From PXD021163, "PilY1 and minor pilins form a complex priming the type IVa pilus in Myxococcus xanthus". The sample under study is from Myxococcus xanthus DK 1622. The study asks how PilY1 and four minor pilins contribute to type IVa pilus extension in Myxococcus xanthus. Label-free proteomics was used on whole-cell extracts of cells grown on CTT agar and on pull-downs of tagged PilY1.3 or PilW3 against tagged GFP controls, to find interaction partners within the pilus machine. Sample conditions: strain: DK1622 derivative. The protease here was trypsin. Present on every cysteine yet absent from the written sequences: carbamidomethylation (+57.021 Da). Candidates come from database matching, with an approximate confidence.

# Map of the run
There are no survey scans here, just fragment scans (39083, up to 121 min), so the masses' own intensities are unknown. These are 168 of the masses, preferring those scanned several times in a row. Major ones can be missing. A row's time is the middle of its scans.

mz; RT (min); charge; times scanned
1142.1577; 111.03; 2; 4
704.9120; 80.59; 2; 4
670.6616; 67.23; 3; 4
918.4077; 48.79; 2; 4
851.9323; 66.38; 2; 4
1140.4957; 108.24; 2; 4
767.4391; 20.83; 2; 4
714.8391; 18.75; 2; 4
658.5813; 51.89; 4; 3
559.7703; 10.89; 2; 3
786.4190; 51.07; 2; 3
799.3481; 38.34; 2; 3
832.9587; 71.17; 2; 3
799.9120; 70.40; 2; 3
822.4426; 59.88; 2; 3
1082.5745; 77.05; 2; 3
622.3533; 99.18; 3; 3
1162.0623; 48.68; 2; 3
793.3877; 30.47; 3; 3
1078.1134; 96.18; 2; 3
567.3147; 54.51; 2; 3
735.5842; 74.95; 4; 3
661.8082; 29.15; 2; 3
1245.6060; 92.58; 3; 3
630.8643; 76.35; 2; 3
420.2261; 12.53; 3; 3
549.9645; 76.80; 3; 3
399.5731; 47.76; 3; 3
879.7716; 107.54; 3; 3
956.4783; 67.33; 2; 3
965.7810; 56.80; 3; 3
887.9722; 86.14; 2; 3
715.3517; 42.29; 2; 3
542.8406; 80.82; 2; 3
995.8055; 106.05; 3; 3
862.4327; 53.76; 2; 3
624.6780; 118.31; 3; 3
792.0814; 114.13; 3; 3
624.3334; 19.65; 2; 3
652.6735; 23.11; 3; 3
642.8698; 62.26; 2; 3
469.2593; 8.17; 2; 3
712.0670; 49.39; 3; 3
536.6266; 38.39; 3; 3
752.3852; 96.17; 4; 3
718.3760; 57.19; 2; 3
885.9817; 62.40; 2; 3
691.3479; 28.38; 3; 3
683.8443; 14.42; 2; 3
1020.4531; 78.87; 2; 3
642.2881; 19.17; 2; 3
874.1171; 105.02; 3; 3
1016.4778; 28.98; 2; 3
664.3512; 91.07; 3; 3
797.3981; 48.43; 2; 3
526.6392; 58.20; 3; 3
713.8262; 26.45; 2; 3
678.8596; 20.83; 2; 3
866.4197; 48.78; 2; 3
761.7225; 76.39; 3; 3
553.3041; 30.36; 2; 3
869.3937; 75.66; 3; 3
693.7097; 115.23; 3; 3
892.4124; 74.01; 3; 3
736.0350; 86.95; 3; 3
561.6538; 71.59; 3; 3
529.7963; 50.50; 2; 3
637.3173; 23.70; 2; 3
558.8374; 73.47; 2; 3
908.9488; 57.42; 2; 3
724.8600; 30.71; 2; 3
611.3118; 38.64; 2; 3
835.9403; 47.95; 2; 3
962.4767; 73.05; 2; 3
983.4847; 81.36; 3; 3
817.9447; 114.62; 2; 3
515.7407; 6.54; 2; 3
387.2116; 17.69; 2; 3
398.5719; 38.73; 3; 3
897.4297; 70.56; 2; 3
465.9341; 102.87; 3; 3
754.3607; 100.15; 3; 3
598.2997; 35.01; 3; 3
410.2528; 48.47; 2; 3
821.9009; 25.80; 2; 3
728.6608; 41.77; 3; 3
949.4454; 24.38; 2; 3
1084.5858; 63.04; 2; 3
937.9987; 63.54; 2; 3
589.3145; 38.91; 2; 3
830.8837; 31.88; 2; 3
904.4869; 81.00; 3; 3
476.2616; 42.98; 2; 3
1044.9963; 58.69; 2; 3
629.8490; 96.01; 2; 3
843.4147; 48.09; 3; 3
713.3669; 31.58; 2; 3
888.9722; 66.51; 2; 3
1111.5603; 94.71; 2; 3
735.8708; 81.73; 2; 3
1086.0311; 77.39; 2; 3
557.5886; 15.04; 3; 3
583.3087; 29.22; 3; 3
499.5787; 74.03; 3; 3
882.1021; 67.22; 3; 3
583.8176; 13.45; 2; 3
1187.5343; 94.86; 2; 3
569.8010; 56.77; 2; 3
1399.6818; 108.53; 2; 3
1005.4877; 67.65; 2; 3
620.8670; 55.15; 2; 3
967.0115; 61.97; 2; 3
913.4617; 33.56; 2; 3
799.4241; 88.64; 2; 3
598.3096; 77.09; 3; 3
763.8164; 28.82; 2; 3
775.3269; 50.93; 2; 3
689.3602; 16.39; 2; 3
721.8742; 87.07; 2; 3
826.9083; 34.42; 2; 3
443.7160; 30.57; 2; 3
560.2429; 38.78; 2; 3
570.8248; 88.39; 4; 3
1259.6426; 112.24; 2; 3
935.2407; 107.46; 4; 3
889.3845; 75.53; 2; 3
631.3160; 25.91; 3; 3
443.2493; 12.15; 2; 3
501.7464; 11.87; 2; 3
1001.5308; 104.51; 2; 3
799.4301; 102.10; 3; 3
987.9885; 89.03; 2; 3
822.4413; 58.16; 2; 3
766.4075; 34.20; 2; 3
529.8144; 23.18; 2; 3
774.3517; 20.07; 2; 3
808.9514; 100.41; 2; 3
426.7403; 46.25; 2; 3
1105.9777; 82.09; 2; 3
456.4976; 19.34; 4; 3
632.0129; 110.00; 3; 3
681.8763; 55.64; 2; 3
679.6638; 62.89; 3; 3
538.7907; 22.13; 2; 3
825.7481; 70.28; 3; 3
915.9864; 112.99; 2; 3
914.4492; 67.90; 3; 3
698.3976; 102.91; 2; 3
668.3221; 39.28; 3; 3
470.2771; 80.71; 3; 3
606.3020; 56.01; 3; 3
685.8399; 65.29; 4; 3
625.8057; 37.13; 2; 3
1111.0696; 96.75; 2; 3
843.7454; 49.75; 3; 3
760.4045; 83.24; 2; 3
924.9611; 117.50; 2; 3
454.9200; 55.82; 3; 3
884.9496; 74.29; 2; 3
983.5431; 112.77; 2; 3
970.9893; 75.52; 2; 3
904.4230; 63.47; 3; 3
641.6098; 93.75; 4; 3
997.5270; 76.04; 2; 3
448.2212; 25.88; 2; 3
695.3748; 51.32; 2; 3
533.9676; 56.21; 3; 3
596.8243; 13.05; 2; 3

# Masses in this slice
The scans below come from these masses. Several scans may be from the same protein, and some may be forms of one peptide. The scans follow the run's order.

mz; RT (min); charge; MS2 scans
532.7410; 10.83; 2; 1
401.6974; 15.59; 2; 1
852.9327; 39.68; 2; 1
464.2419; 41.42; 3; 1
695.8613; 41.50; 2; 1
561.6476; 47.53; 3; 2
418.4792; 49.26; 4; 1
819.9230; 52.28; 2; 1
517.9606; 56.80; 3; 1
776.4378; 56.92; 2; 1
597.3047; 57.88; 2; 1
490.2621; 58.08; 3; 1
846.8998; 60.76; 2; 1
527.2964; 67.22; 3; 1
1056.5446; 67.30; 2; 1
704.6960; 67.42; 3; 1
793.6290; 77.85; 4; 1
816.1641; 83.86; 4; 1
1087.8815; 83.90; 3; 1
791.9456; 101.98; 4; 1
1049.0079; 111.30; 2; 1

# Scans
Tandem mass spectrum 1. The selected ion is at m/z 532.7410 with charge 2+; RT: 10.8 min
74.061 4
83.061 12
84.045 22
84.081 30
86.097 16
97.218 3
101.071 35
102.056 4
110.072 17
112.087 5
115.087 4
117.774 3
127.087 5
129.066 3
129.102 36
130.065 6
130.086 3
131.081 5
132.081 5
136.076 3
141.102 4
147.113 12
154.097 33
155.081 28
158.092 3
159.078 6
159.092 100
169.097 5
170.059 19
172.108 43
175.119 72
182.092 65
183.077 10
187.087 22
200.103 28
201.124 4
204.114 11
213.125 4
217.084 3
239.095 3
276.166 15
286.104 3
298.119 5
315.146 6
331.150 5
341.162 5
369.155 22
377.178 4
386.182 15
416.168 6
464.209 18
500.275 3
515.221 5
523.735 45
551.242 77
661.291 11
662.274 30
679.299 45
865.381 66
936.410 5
Leading candidate: QAWQSSSDR
Est. probability: 99%
Source protein: Peptidase, M50 family (MXAN_6305, Q1CYU3)
Interpreted peaks:
84.045: Imm-Q-NH3
101.071: a1
112.087: Imm-R-NH3
158.092: y1-NH3
159.092: Imm-W
172.108: a2
175.119: y1
182.092: b2-H2O
183.077: b2-NH3
200.103: b2
315.146: WQ internal
331.150: y6-H2O(2+)
369.155: b3-NH3
377.178: y3
386.182: b3
464.209: y4
523.735: precursor-H2O(2+)
551.242: y5
661.291: y6-H2O
662.274: y6-NH3
679.299: y6
865.381: y7
936.410: y8

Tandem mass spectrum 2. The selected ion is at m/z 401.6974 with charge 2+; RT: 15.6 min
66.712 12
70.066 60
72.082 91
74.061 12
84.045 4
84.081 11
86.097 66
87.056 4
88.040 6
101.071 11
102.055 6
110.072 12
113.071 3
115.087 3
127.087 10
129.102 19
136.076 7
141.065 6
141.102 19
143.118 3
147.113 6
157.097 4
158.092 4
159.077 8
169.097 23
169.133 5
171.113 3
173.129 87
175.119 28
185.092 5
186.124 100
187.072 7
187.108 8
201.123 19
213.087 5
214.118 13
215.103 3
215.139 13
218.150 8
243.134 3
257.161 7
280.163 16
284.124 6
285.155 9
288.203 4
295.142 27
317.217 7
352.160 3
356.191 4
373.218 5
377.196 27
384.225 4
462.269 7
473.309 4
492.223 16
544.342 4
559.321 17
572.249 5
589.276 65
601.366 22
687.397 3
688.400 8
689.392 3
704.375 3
Leading candidate: NVPDAMR
Est. probability: 98%
Source protein: Peptidase, M50 family (MXAN_6305, Q1CYU3)
Interpreted peaks:
70.066: Imm-P
72.082: Imm-V
87.056: a1
88.040: Imm-D
158.092: y1-NH3
159.077: DA-CO internal
175.119: y1
185.092: PD-CO internal
186.124: a2
187.072: DA internal
213.087: PD internal
214.118: b2
284.124: PDA internal
295.142: y5(2+)
377.196: y3
492.223: y4
572.249: y5-NH3
589.276: y5

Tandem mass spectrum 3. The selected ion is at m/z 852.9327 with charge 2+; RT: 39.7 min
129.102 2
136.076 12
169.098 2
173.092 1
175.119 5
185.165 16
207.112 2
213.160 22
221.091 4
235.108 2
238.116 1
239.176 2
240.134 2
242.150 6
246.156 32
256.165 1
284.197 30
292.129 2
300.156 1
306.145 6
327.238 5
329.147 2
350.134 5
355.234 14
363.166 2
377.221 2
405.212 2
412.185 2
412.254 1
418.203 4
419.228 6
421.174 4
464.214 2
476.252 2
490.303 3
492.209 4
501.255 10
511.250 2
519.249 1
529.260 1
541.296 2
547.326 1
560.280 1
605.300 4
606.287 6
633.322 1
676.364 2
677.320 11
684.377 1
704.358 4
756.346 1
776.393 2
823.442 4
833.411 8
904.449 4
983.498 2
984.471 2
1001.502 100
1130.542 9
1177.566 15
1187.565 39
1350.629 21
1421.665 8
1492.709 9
Leading candidate: LVAAYGEPAGVASTGDAR
Est. probability: 99%
Source protein: DNA-3-methyladenine glycosylase II (MXAN_2612, Q1D942)
Interpreted peaks:
136.076: Imm-Y
169.098: PA internal
175.119: y1
185.165: a2
207.112: AY-CO internal
213.160: b2
221.091: YG internal
235.108: AY internal
242.150: VAA internal
246.156: y2
284.197: b3
292.129: AYG internal
306.145: AAY internal
327.238: a4
350.134: YGE internal
355.234: b4
363.166: AAYG internal
405.212: VAAY internal
418.203: y4
421.174: AYGE internal
501.255: y11(2+)
519.249: y5
606.287: y6
676.364: a7
677.320: y7
704.358: b7
776.393: y8
833.411: y9
904.449: y10
983.498: y11-H2O
984.471: y11-NH3
1001.502: y11
1130.542: y12
1187.565: y13
1350.629: y14
1421.665: y15
1492.709: y16

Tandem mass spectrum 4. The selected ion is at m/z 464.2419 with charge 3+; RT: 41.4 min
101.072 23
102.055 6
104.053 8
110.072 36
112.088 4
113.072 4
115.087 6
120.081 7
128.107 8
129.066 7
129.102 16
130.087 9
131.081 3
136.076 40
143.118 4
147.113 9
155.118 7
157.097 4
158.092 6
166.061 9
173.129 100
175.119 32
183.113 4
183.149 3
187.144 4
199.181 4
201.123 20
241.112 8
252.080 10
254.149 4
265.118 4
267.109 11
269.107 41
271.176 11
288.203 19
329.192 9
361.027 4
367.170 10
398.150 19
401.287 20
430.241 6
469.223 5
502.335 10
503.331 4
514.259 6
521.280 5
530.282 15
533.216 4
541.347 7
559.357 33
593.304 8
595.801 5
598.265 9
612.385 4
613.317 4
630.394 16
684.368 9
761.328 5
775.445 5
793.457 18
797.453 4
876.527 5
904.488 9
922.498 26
Leading candidate: TVMHEYAGTLIR
Est. probability: 99%
Source protein: Peptidase, M50 family (MXAN_6305, Q1CYU3)
Interpreted peaks:
101.072: AG-CO internal
102.055: Imm-E
104.053: Imm-M
110.072: Imm-H
112.088: Imm-R-NH3
129.066: AG internal
136.076: Imm-Y
158.092: y1-NH3
173.129: a2
175.119: y1
183.113: b2-H2O
201.123: b2
241.112: MH-CO internal
267.109: HE internal
269.107: MH internal
271.176: y2-NH3
288.203: y2
398.150: MHE internal
401.287: y3
469.223: b4
502.335: y4
521.280: y9-H2O(2+)
530.282: y9(2+)
541.347: y5-H2O
559.357: y5
595.801: y10(2+)
598.265: b5
612.385: y6-H2O
630.394: y6
761.328: b6
775.445: y7-H2O
793.457: y7
904.488: y8-H2O
922.498: y8

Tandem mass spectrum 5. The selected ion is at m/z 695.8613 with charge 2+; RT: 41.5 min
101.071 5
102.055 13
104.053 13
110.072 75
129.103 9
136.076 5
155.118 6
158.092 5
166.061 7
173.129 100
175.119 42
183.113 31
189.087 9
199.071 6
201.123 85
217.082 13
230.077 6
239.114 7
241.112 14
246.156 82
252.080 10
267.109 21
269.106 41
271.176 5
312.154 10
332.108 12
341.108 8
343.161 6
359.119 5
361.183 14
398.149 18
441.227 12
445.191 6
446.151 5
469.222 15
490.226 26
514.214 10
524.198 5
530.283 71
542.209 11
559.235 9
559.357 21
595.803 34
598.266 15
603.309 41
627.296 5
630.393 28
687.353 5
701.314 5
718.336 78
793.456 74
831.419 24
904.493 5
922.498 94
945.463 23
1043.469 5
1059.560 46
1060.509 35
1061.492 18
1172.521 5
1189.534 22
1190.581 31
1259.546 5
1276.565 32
Same neutral mass as scan 4, at another charge and at about the same time. Recurring here: that scan's b5, y1, y5, y6, y7, y8, y9(2+) and y10(2+).
Leading candidate: TVMHEYAGTLIR
Est. probability: 99%
Source protein: Peptidase, M50 family (MXAN_6305, Q1CYU3)
Interpreted peaks:
102.055: Imm-E
104.053: Imm-M
110.072: Imm-H
136.076: Imm-Y
158.092: y1-NH3
173.129: a2
175.119: y1
183.113: b2-H2O
201.123: b2
239.114: HE-CO internal
241.112: MH-CO internal
267.109: HE internal
269.106: MH internal
271.176: y2-NH3
398.149: MHE internal
441.227: a4
469.222: b4
530.283: y9(2+)
559.357: y5
595.803: y10(2+)
598.266: b5
630.393: y6
687.353: precursor-NH3(2+)
793.456: y7
904.493: y8-H2O
922.498: y8
1059.560: y9

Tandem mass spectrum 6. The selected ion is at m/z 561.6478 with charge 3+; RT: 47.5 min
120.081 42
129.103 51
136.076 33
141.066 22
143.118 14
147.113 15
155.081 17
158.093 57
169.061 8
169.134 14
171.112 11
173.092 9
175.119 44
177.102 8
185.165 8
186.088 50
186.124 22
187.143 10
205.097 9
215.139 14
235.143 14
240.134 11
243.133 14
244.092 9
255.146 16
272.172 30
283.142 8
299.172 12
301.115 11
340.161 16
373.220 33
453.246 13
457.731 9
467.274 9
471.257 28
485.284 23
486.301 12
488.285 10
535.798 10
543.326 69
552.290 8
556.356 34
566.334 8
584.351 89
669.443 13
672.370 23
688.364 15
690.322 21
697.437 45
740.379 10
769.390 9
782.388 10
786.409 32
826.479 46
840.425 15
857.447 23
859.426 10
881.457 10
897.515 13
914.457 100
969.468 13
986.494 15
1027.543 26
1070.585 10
Leading candidate: RLGASVLEANEGLTPR
Est. probability: 90%
Source protein: Peptidase, M50 family (MXAN_6305, Q1CYU3)
Interpreted peaks:
143.118: LG-CO internal
158.093: y1-NH3
171.112: LG internal
175.119: y1
187.143: LT-CO internal
215.139: LT internal
235.143: y4-NH3(2+)
243.133: LE internal
244.092: NE internal
255.146: y2-NH3
272.172: y2
301.115: NEG internal
373.220: y3
467.274: b5-H2O
485.284: b5
486.301: y4
543.326: y5
556.356: a6
584.351: b6
669.443: a7
672.370: y6
697.437: b7
769.390: y7-NH3
786.409: y7
826.479: b8
840.425: y8-NH3
857.447: y8
897.515: b9
969.468: y9-NH3
986.494: y9
Likely co-fragmented peptide: NALGDGKLPEAEEALR/3 at m/z 561.63, with b2 186.088, b3 299.172, y4 488.285, y6 688.364, y8 914.457, y9 1027.543

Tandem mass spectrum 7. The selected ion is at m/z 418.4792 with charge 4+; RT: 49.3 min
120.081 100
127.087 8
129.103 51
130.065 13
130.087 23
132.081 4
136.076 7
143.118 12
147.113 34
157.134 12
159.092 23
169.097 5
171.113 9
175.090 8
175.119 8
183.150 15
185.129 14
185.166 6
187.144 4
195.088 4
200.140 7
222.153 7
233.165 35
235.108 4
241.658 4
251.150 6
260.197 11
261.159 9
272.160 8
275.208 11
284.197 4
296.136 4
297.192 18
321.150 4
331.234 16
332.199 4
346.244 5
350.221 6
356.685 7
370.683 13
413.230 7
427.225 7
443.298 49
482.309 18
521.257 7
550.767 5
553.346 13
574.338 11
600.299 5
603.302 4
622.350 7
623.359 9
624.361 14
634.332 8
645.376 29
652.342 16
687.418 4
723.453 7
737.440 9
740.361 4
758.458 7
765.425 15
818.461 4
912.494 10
Leading candidate: VASHAHHLMGWLALK
Est. probability: 50%
Other contenders: VASHAHHLMGWIALK (prob. 50%)
Source protein: Peptidase, M50 family (MXAN_6305, Q1CYU3)
Interpreted peaks, taking the likeliest candidate:
129.103: y1-H2O
130.087: y1-NH3
143.118: a2
147.113: y1
159.092: Imm-W
171.113: b2
260.197: y2
296.136: ASH internal
331.234: y3
370.683: b7(2+)
427.225: b8(2+)
521.257: b10(2+)
603.302: b6
687.418: y6
740.361: b7
818.461: y7
Likely co-fragmented peptide: VIHGSTGLFIAMPAKK/4 at m/z 418.24, with y2 275.208, y3 346.244, b3 350.221, y4 443.298, y5 574.338, y6 645.376, b7 652.342, y7 758.458, b8 765.425, b9 912.494

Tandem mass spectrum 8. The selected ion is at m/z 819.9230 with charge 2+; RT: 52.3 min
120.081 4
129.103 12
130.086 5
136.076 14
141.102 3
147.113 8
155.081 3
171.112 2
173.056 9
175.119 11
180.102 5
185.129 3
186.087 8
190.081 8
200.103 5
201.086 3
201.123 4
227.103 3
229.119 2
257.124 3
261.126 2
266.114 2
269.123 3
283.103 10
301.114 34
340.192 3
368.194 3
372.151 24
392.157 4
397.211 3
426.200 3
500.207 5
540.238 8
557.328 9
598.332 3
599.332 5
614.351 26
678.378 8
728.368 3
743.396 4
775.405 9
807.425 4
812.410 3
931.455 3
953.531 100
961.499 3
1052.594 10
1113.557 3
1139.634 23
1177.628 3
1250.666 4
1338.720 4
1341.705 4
Leading candidate: N(deam)GQAQSVPLEGPLAEK
Est. probability: 98%
Source protein: Peptidase, M50 family (MXAN_6305, Q1CYU3)
Interpreted peaks:
129.103: y1-H2O
130.086: y1-NH3
147.113: y1
155.081: GP internal
173.056: b2
185.129: LA internal
186.087: GQ internal
200.103: QA internal
201.086: AE internal
257.124: GQA internal
283.103: b3-H2O
301.114: b3
372.151: b4
397.211: PLEG internal
500.207: b5
557.328: y5
614.351: y6
743.396: y7
953.531: y9
1052.594: y10
1139.634: y11
1250.666: y12-NH3
1338.720: y13

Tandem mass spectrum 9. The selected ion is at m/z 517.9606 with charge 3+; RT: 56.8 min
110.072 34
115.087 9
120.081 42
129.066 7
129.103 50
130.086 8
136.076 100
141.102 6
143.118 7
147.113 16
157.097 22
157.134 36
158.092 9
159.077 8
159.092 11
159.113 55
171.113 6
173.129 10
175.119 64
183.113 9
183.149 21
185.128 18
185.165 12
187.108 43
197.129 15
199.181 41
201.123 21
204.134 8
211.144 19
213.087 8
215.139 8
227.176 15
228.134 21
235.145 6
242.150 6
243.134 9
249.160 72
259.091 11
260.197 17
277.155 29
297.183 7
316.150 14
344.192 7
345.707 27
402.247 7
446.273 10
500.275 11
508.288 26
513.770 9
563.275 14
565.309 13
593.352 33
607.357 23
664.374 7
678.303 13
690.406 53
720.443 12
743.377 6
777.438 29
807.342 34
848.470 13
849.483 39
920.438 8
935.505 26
Leading candidate: LYVGALSASPPALHR
Est. probability: 99%
Source protein: Uncharacterized protein (MXAN_0910, Q1DDV2)
Interpreted peaks:
110.072: Imm-H
136.076: Imm-Y
158.092: y1-NH3
175.119: y1
228.134: VGA internal
242.150: GAL internal
249.160: a2
277.155: b2
297.183: y5(2+)
345.707: y6(2+)
593.352: y5
690.406: y6
777.438: y7
848.470: y8
935.505: y9

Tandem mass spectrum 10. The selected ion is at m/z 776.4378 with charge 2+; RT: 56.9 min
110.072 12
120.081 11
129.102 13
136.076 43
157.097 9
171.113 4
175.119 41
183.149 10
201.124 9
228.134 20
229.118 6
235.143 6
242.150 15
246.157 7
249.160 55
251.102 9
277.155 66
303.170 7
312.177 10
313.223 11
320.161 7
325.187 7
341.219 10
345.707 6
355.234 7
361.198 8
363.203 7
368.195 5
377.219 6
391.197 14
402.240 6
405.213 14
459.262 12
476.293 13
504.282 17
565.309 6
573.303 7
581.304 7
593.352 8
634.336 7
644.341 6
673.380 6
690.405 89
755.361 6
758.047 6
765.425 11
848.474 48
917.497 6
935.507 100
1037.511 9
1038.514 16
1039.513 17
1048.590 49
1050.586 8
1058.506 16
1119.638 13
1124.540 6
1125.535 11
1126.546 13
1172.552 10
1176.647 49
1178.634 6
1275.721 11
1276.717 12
Same neutral mass as scan 9, in a different charge state and at about the same time. Shared peaks include that scan's b2, y1, y5, y6, y8 and y9.
Leading candidate: LYVGALSASPPALHR
Est. probability: 99%
Source protein: Uncharacterized protein (MXAN_0910, Q1DDV2)
Interpreted peaks:
110.072: Imm-H
129.102: VG-CO internal
136.076: Imm-Y
157.097: VG internal
175.119: y1
201.124: LS internal
228.134: VGA internal
242.150: GAL internal
249.160: a2
277.155: b2
312.177: y2
320.161: YVG internal
341.219: VGAL internal
391.197: YVGA internal
504.282: b5
593.352: y5
673.380: y6-NH3
690.405: y6
848.474: y8
917.497: y9-H2O
935.507: y9
1048.590: y10
1176.647: y12
1275.721: y13
1276.717: y13 13C

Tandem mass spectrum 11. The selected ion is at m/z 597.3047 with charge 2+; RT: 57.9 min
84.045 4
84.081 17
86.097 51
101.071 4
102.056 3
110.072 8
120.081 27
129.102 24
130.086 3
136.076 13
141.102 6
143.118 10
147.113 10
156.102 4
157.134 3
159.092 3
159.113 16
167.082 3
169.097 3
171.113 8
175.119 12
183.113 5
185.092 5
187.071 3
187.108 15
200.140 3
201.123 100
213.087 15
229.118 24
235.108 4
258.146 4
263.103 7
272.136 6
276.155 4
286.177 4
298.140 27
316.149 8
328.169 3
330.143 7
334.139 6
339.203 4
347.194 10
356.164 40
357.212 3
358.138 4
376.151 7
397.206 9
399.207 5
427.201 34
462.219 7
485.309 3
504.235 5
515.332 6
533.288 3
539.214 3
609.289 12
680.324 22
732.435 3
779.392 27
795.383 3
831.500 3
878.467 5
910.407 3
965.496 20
Leading candidate: DISVVAFDAEK
Est. probability: 99%
Source protein: Uncharacterized protein (MXAN_0910, Q1DDV2)
Interpreted peaks:
84.045: Imm-E-H2O
84.081: Imm-K-NH3
86.097: Imm-L/I
102.056: Imm-E
120.081: Imm-F
129.102: y1-H2O
130.086: y1-NH3
143.118: VA-CO internal
147.113: y1
159.113: SV-CO internal
169.097: SV-H2O internal
171.113: VA internal
187.071: DA internal
187.108: SV internal
201.123: a2
229.118: b2
235.108: FD-CO internal
258.146: y2-H2O
263.103: FD internal
276.155: y2
286.177: SVV internal
298.140: b3-H2O
316.149: b3
334.139: AFD internal
347.194: y3
357.212: SVVA internal
397.206: b4-H2O
462.219: y4
609.289: y5
680.324: y6
779.392: y7
878.467: y8
965.496: y9

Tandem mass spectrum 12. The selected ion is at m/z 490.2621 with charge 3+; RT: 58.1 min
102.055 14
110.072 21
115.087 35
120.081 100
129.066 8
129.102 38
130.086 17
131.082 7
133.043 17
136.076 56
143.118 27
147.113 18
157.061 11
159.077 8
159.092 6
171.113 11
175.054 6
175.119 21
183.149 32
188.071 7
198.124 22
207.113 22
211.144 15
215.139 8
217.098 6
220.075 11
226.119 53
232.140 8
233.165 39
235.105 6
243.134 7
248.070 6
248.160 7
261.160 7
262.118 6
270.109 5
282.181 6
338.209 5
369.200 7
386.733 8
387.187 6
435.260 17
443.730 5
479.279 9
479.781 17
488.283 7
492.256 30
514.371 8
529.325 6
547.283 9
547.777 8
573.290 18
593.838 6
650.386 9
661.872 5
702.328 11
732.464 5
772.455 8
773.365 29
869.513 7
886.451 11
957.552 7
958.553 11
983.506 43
Leading candidate: LFPQPLAEGFHGR
Est. probability: 99%
Source protein: Uncharacterized protein (MXAN_0910, Q1DDV2)
Interpreted peaks:
102.055: Imm-E
110.072: Imm-H
120.081: Imm-F
175.119: y1
232.140: y2
233.165: a2
261.160: b2
282.181: PLA internal
369.200: y3
387.187: y7(2+)
443.730: y8(2+)
492.256: y9(2+)
547.283: y10-H2O(2+)
547.777: y10-NH3(2+)
573.290: y5
702.328: y6
773.365: y7
886.451: y8
983.506: y9

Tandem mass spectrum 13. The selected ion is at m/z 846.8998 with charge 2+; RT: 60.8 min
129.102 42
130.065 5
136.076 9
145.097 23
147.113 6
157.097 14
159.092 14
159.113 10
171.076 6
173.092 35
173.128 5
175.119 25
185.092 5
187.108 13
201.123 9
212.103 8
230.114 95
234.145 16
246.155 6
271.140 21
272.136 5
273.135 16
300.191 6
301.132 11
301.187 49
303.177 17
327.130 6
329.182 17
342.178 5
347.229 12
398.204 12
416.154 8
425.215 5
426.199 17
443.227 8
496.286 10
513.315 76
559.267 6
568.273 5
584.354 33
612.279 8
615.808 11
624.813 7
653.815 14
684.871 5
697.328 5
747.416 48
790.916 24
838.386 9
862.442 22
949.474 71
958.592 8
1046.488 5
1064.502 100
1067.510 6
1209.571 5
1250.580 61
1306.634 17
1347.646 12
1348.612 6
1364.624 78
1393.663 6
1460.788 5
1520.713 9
Leading candidate: TAGVNWDSDYAPLGAR
Est. probability: 99%
Source protein: Uncharacterized protein (MXAN_0910, Q1DDV2)
Interpreted peaks:
129.102: GV-CO internal
136.076: Imm-Y
145.097: a2
157.097: GV internal
159.092: Imm-W
173.092: b2
175.119: y1
212.103: b3-H2O
230.114: b3
246.155: y2
271.140: GVN internal
273.135: NW-CO internal
301.132: NW internal
301.187: a4
303.177: y3
329.182: b4
342.178: AGVN internal
416.154: NWD internal
425.215: b5-H2O
426.199: b5-NH3
443.227: b5
496.286: y5-NH3
513.315: y5
584.354: y6
612.279: b6-NH3
747.416: y7
838.386: precursor-NH3(2+)
862.442: y8
949.474: y9
1046.488: y10-H2O
1064.502: y10
1250.580: y11
1364.624: y12
1520.713: y14

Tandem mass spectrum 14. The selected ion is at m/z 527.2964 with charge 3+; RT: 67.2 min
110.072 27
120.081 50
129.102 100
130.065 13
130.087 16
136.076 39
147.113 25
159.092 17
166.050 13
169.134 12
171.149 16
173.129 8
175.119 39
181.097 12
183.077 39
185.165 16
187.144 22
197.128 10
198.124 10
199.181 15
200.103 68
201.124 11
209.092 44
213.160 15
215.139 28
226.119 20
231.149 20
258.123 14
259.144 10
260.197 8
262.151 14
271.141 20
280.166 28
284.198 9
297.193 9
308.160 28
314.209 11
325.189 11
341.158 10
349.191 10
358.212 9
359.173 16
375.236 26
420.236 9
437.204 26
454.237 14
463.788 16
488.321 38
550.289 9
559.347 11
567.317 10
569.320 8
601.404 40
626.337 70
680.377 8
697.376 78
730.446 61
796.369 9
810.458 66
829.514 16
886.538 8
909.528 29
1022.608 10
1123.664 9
Leading candidate: AQAWTLVLAGGTHVR
Est. probability: 98%
Source protein: Uncharacterized protein (MXAN_0910, Q1DDV2)
Interpreted peaks:
110.072: Imm-H
159.092: Imm-W
175.119: y1
183.077: b2-NH3
200.103: b2
271.141: b3
284.198: VLA internal
314.209: TLV internal
341.158: AWT-H2O internal
349.191: y7(2+)
359.173: AWT internal
569.320: y5
626.337: y6
697.376: y7
810.458: y8
909.528: y9
1022.608: y10
1123.664: y11

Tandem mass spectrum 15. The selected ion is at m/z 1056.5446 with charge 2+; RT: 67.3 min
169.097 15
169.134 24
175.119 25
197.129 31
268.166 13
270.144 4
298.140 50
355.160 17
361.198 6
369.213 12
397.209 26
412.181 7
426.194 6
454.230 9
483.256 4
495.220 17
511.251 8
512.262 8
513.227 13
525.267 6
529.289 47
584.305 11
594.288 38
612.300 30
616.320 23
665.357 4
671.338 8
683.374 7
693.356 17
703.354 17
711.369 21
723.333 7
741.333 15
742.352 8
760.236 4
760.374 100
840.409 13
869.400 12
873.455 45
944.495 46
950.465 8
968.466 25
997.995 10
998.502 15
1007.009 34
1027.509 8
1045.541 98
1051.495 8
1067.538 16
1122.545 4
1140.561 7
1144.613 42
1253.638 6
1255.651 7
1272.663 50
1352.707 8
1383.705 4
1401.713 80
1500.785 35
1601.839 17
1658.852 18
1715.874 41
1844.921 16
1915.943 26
Leading candidate: VPAEGGTVEQVTALGSSPAWR
Est. probability: 99%
Source protein: Lipoprotein (MXAN_1981, Q1DAV7)
Interpreted peaks:
169.097: PA internal
169.134: a2
175.119: y1
197.129: b2
268.166: b3
298.140: PAE internal
355.160: PAEG internal
361.198: y2
369.213: a4
397.209: b4
412.181: PAEGG internal
454.230: b5
483.256: a6
511.251: b6
512.262: y4-NH3
513.227: PAEGGT internal
529.289: y4
584.305: a7
594.288: b7-H2O
612.300: b7
616.320: y5
683.374: a8
693.356: b8-H2O
703.354: y6
711.369: b8
760.374: y7
840.409: b9
873.455: y8
944.495: y9
950.465: b10-H2O
968.466: b10
997.995: y20-H2O(2+)
998.502: y20-NH3(2+)
1007.009: y20(2+)
1045.541: y10
1067.538: b11
1144.613: y11
1255.651: y12-NH3
1272.663: y12
1352.707: b14
1383.705: y13-H2O
1401.713: y13
1500.785: y14
1601.839: y15
1658.852: y16
1715.874: y17
1844.921: y18
1915.943: y19

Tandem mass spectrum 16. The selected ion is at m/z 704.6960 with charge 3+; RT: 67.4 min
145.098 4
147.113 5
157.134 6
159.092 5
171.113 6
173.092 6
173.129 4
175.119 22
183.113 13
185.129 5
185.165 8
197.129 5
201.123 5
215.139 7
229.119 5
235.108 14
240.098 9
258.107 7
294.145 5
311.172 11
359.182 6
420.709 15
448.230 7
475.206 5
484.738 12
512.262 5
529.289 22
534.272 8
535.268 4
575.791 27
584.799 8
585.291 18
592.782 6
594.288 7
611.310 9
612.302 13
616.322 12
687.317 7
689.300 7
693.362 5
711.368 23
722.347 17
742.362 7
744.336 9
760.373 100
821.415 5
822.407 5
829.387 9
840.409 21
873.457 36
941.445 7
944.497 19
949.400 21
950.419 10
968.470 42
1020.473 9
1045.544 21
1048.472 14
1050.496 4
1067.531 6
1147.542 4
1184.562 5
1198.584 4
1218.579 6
Same neutral mass as scan 15, at another charge and at about the same time. The peaks in common include scan 15's b11, y1, y4, y5, y7, y8, y9 and y10.
Leading candidate: VPAEGGTVEQVTALGSSPAWR
Est. probability: 95%
Source protein: Lipoprotein (MXAN_1981, Q1DAV7)
Interpreted peaks:
145.098: TA-CO internal
157.134: AL-CO internal
159.092: Imm-W
171.113: LG internal
173.092: TA internal
173.129: TV-CO internal
175.119: y1
183.113: TV-H2O internal
185.129: AL internal
197.129: b2
201.123: TV internal
229.119: VE internal
240.098: EQ-H2O internal
258.107: EQ internal
512.262: y4-NH3
529.289: y4
594.288: b7-H2O
612.302: b7
616.322: y5
693.362: b8-H2O
711.368: b8
742.362: y7-H2O
760.373: y7
821.415: y16-NH3(2+)
822.407: b9-H2O
840.409: b9
873.457: y8
944.497: y9
968.470: b10
1045.544: y10
1067.531: b11

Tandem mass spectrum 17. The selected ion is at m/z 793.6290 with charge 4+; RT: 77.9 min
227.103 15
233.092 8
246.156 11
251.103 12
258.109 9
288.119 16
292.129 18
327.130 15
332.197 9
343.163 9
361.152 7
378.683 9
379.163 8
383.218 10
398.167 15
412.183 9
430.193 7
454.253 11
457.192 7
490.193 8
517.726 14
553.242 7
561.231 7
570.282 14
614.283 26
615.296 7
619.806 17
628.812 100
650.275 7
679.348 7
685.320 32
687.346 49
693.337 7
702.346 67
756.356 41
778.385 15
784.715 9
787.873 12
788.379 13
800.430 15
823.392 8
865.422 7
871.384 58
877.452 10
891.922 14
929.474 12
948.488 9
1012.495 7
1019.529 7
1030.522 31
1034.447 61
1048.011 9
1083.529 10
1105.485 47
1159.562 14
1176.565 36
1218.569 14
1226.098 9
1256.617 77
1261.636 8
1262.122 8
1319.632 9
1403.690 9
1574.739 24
Leading candidate: GAYSEAAAVGEAALQHAPSATLAYDAACAHAR
Est. probability: 99%
Source protein: Peptidase, M50 family (MXAN_6305, Q1CYU3)
Interpreted peaks:
233.092: YS-H2O internal
246.156: y2
251.103: YS internal
258.109: GEA internal
288.119: SEA internal
292.129: b3
343.163: y6(2+)
361.152: b4-H2O
378.683: y7(2+)
379.163: b4
383.218: y3
454.253: y4
490.193: b5-H2O
517.726: y9(2+)
553.242: y10(2+)
561.231: b6-H2O
614.283: y5
650.275: b7
685.320: y6
756.356: y7
784.715: y23(3+)
787.873: y15(2+)
823.392: y16(2+)
871.384: y8
891.922: y17(2+)
1012.495: y19(2+)
1034.447: y9
1048.011: y20(2+)
1083.529: y21(2+)
1105.485: y10
1176.565: y23(2+)
1218.569: y11
1226.098: y24(2+)
1574.739: y15
Likely co-fragmented peptide: AIFPETELPEQWK/2 at m/z 794.41, with b3 332.197, y5 687.346, b7 788.379, y6 800.430, y7 929.474, y8 1030.522, y9 1159.562, y10 1256.617, y11 1403.690

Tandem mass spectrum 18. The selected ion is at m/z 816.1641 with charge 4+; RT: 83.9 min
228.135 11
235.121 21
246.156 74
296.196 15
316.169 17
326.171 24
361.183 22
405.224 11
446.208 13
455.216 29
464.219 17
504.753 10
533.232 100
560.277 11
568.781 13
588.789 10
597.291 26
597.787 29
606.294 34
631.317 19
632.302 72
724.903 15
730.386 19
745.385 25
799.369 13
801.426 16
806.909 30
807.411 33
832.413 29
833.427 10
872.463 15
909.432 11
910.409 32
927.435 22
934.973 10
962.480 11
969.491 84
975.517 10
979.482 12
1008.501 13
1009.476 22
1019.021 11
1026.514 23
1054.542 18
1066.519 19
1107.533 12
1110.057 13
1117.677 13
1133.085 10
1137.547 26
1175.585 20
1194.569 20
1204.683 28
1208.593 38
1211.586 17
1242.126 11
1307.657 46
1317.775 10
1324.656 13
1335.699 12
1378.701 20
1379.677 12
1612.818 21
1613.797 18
Leading candidate: QALDHFSQVQGLPVEPHAVAASFSLVGDDAR
Est. probability: 99%
Source protein: Peptidase, M50 family (MXAN_6305, Q1CYU3)
Interpreted peaks:
228.135: QV internal
235.121: PH internal
246.156: y2
326.171: PVE internal
361.183: y3
405.224: PHAV internal
455.216: b8-H2O(2+)
464.219: b8(2+)
504.753: b9-H2O(2+)
533.232: y5
560.277: y11-H2O(2+)
568.781: b10-H2O(2+)
597.291: b11-H2O(2+)
597.787: b11-NH3(2+)
606.294: b11(2+)
631.317: PVEPHA internal
632.302: y6
745.385: y7
799.369: b7
806.909: y16(2+)
807.411: y16(2+) 13C
832.413: y8
909.432: b8-H2O
910.409: b8-NH3
927.435: b8
969.491: y19(2+)
979.482: y9
1008.501: b9-H2O
1009.476: b9-NH3
1019.021: b19-NH3(2+)
1054.542: y21(2+)
1066.519: y10
1110.057: y22-NH3(2+)
1133.085: b22-H2O(2+)
1137.547: y11
1208.593: y12
1211.586: b11
1307.657: y13
1324.656: b12
1378.701: y14
1612.818: y16

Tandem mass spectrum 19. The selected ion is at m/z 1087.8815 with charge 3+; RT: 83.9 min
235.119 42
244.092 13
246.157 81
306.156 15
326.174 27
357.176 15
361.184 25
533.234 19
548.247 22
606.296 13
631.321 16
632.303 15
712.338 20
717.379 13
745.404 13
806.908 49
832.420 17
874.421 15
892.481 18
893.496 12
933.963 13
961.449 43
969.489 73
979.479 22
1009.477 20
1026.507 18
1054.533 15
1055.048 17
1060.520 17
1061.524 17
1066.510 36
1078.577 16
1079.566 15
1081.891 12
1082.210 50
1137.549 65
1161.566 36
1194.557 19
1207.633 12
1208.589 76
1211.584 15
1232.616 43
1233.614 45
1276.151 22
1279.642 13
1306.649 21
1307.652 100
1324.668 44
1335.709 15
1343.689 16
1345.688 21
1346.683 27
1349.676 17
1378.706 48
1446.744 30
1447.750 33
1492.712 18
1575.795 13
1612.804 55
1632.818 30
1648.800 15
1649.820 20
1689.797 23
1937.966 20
Same neutral mass as scan 18, at another charge and at about the same time. The peaks in common include scan 18's y11, y12, y13, y14, y16, y16(2+), y19(2+) and y21(2+).
Leading candidate: QALDHFSQVQGLPVEPHAVAASFSLVGDDAR
Est. probability: 99%
Source protein: Peptidase, M50 family (MXAN_6305, Q1CYU3)
Interpreted peaks:
235.119: PH internal
246.157: y2
306.156: PHA internal
326.174: PVE internal
361.184: y3
533.234: y5
548.247: b5-NH3
606.296: b11(2+)
631.321: PVEPHA internal
632.303: y6
712.338: b6
806.908: y16(2+)
832.420: y8
933.963: b17-NH3(2+)
969.489: y19(2+)
979.479: y9
1009.477: b9-NH3
1026.507: b9
1054.533: y21(2+)
1066.510: y10
1081.891: precursor-H2O(3+)
1082.210: precursor-NH3(3+)
1137.549: y11
1194.557: b11-NH3
1208.589: y12
1211.584: b11
1306.649: b12-H2O
1307.652: y13
1324.668: b12
1378.706: y14
1612.804: y16
1632.818: b15-NH3
1649.820: b15
1937.966: y19

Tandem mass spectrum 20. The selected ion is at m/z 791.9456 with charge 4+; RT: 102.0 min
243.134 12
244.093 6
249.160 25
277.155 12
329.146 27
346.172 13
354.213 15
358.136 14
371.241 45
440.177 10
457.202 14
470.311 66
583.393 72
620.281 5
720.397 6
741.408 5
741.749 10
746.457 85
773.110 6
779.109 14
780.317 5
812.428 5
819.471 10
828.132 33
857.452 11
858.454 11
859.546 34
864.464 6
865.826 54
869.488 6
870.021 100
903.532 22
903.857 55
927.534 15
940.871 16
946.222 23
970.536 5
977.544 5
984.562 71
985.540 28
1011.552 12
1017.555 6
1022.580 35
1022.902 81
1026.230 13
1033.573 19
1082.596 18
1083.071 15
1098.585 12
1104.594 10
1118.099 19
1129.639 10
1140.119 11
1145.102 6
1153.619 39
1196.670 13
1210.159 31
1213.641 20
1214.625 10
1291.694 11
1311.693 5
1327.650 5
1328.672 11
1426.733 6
Leading candidate: VNDQLLFLRPDDTRPVGLNAALYIVPVR
Est. probability: 99%
Source protein: Lipoprotein (MXAN_1981, Q1DAV7)
Interpreted peaks:
244.093: DQ internal
249.160: LY-CO internal
277.155: LY internal
329.146: b3
354.213: y3-NH3
358.136: NDQ internal
371.241: y3
440.177: b4-NH3
457.202: b4
470.311: y4
583.393: y5
741.408: y20(3+)
741.749: y20(3+) 13C
746.457: y6
779.109: y21(3+)
812.428: b7-H2O
828.132: y22(3+)
859.546: y7
865.826: y23(3+)
870.021: y16(2+)
903.532: y24(3+)
927.534: y17(2+)
946.222: y25(3+)
984.562: y26(3+)
1022.580: y27(3+)
1033.573: y19(2+)
1082.596: b19(2+)
1118.099: b20(2+)
1145.102: b21-NH3(2+)
1153.619: b21(2+)
1196.670: b10
1210.159: b22(2+)
1291.694: b23(2+)
1311.693: b11
1426.733: b12

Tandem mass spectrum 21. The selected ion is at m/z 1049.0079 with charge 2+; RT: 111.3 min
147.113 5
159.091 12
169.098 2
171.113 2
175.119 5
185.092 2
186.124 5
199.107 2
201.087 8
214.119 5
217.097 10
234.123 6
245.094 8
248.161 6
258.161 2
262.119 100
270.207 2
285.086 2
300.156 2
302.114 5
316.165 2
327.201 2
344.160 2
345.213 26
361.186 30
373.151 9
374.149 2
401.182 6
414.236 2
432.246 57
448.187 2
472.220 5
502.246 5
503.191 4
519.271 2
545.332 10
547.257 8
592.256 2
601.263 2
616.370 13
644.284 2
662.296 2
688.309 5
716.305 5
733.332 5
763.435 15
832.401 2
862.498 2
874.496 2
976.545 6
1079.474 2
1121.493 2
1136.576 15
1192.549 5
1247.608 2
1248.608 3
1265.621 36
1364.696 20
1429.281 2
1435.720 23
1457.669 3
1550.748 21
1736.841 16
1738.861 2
Leading candidate: FNVWDAVECNVFAISPTK
Est. probability: 99%
Source protein: Uncharacterized protein (MXAN_0910, Q1DDV2)
Interpreted peaks:
147.113: y1
159.091: Imm-W
171.113: AV internal
185.092: SP internal
186.124: NV-CO internal
199.107: PT internal
214.119: NV internal
234.123: a2
245.094: b2-NH3
248.161: y2
262.119: b2
300.156: AVE internal
302.114: WD internal
327.201: y3-H2O
344.160: b3-NH3
345.213: y3
361.186: b3
373.151: WDA internal
374.149: CNV internal
401.182: VWD internal
414.236: y4-H2O
432.246: y4
472.220: VWDA internal
503.191: VECN internal
545.332: y5
616.370: y6
644.284: b5-H2O
662.296: b5
716.305: b6-NH3
733.332: b6
763.435: y7
832.401: b7
862.498: y8
976.545: y9
1136.576: y10
1247.608: y11-H2O
1248.608: y11-NH3
1265.621: y11
1364.696: y12
1435.720: y13
1550.748: y14
1736.841: y15

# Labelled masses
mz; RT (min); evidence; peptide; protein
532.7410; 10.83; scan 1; QAWQSSSDR; Peptidase, M50 family (Q1CYU3)
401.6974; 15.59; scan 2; NVPDAMR; Peptidase, M50 family (Q1CYU3)
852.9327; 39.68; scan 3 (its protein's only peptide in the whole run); LVAAYGEPAGVASTGDAR; DNA-3-methyladenine glycosylase II (Q1D942) (rests on one peptide)
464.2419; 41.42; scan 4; TVMHEYAGTLIR; Peptidase, M50 family (Q1CYU3)
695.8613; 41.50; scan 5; TVMHEYAGTLIR; Peptidase, M50 family (Q1CYU3)
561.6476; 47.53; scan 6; RLGASVLEANEGLTPR; Peptidase, M50 family (Q1CYU3)
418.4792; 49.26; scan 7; VASHAHHLMGWLALK (I or L uncertain); Peptidase, M50 family (Q1CYU3)
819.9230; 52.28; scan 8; N(deam)GQAQSVPLEGPLAEK; Peptidase, M50 family (Q1CYU3)
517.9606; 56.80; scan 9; LYVGALSASPPALHR; Uncharacterized protein (Q1DDV2)
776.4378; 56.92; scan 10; LYVGALSASPPALHR; Uncharacterized protein (Q1DDV2)
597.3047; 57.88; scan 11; DISVVAFDAEK; Uncharacterized protein (Q1DDV2)
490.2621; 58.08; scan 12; LFPQPLAEGFHGR; Uncharacterized protein (Q1DDV2)
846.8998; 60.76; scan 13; TAGVNWDSDYAPLGAR; Uncharacterized protein (Q1DDV2)
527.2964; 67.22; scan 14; AQAWTLVLAGGTHVR; Uncharacterized protein (Q1DDV2)
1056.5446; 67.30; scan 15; VPAEGGTVEQVTALGSSPAWR; Lipoprotein (Q1DAV7)
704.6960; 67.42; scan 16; VPAEGGTVEQVTALGSSPAWR; Lipoprotein (Q1DAV7)
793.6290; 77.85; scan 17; GAYSEAAAVGEAALQHAPSATLAYDAACAHAR; Peptidase, M50 family (Q1CYU3)
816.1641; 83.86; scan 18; QALDHFSQVQGLPVEPHAVAASFSLVGDDAR; Peptidase, M50 family (Q1CYU3)
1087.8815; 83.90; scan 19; QALDHFSQVQGLPVEPHAVAASFSLVGDDAR; Peptidase, M50 family (Q1CYU3)
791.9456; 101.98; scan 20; VNDQLLFLRPDDTRPVGLNAALYIVPVR; Lipoprotein (Q1DAV7)
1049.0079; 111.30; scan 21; FNVWDAVECNVFAISPTK; Uncharacterized protein (Q1DDV2)

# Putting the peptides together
- Scans 1, 2, 4, 5, 6, 7, 8, 17, 18 and 19: 8 peptides of Peptidase, M50 family (MXAN_6305, Q1CYU3). These scans cover residues 235-250, 268-298, 304-334, 341-361, 391-422 and 425-431 of its 475 residues.
- Scans 9, 10, 11, 12, 13, 14 and 21: 6 peptides of Uncharacterized protein (MXAN_0910, Q1DDV2). These scans cover residues 347-357, 379-409, 434-451 and 465-492 of its 507 residues.
- Scans 15, 16 and 20: 2 peptides of Lipoprotein (MXAN_1981, Q1DAV7). These scans cover residues 256-276 and 317-344 of its 497 residues.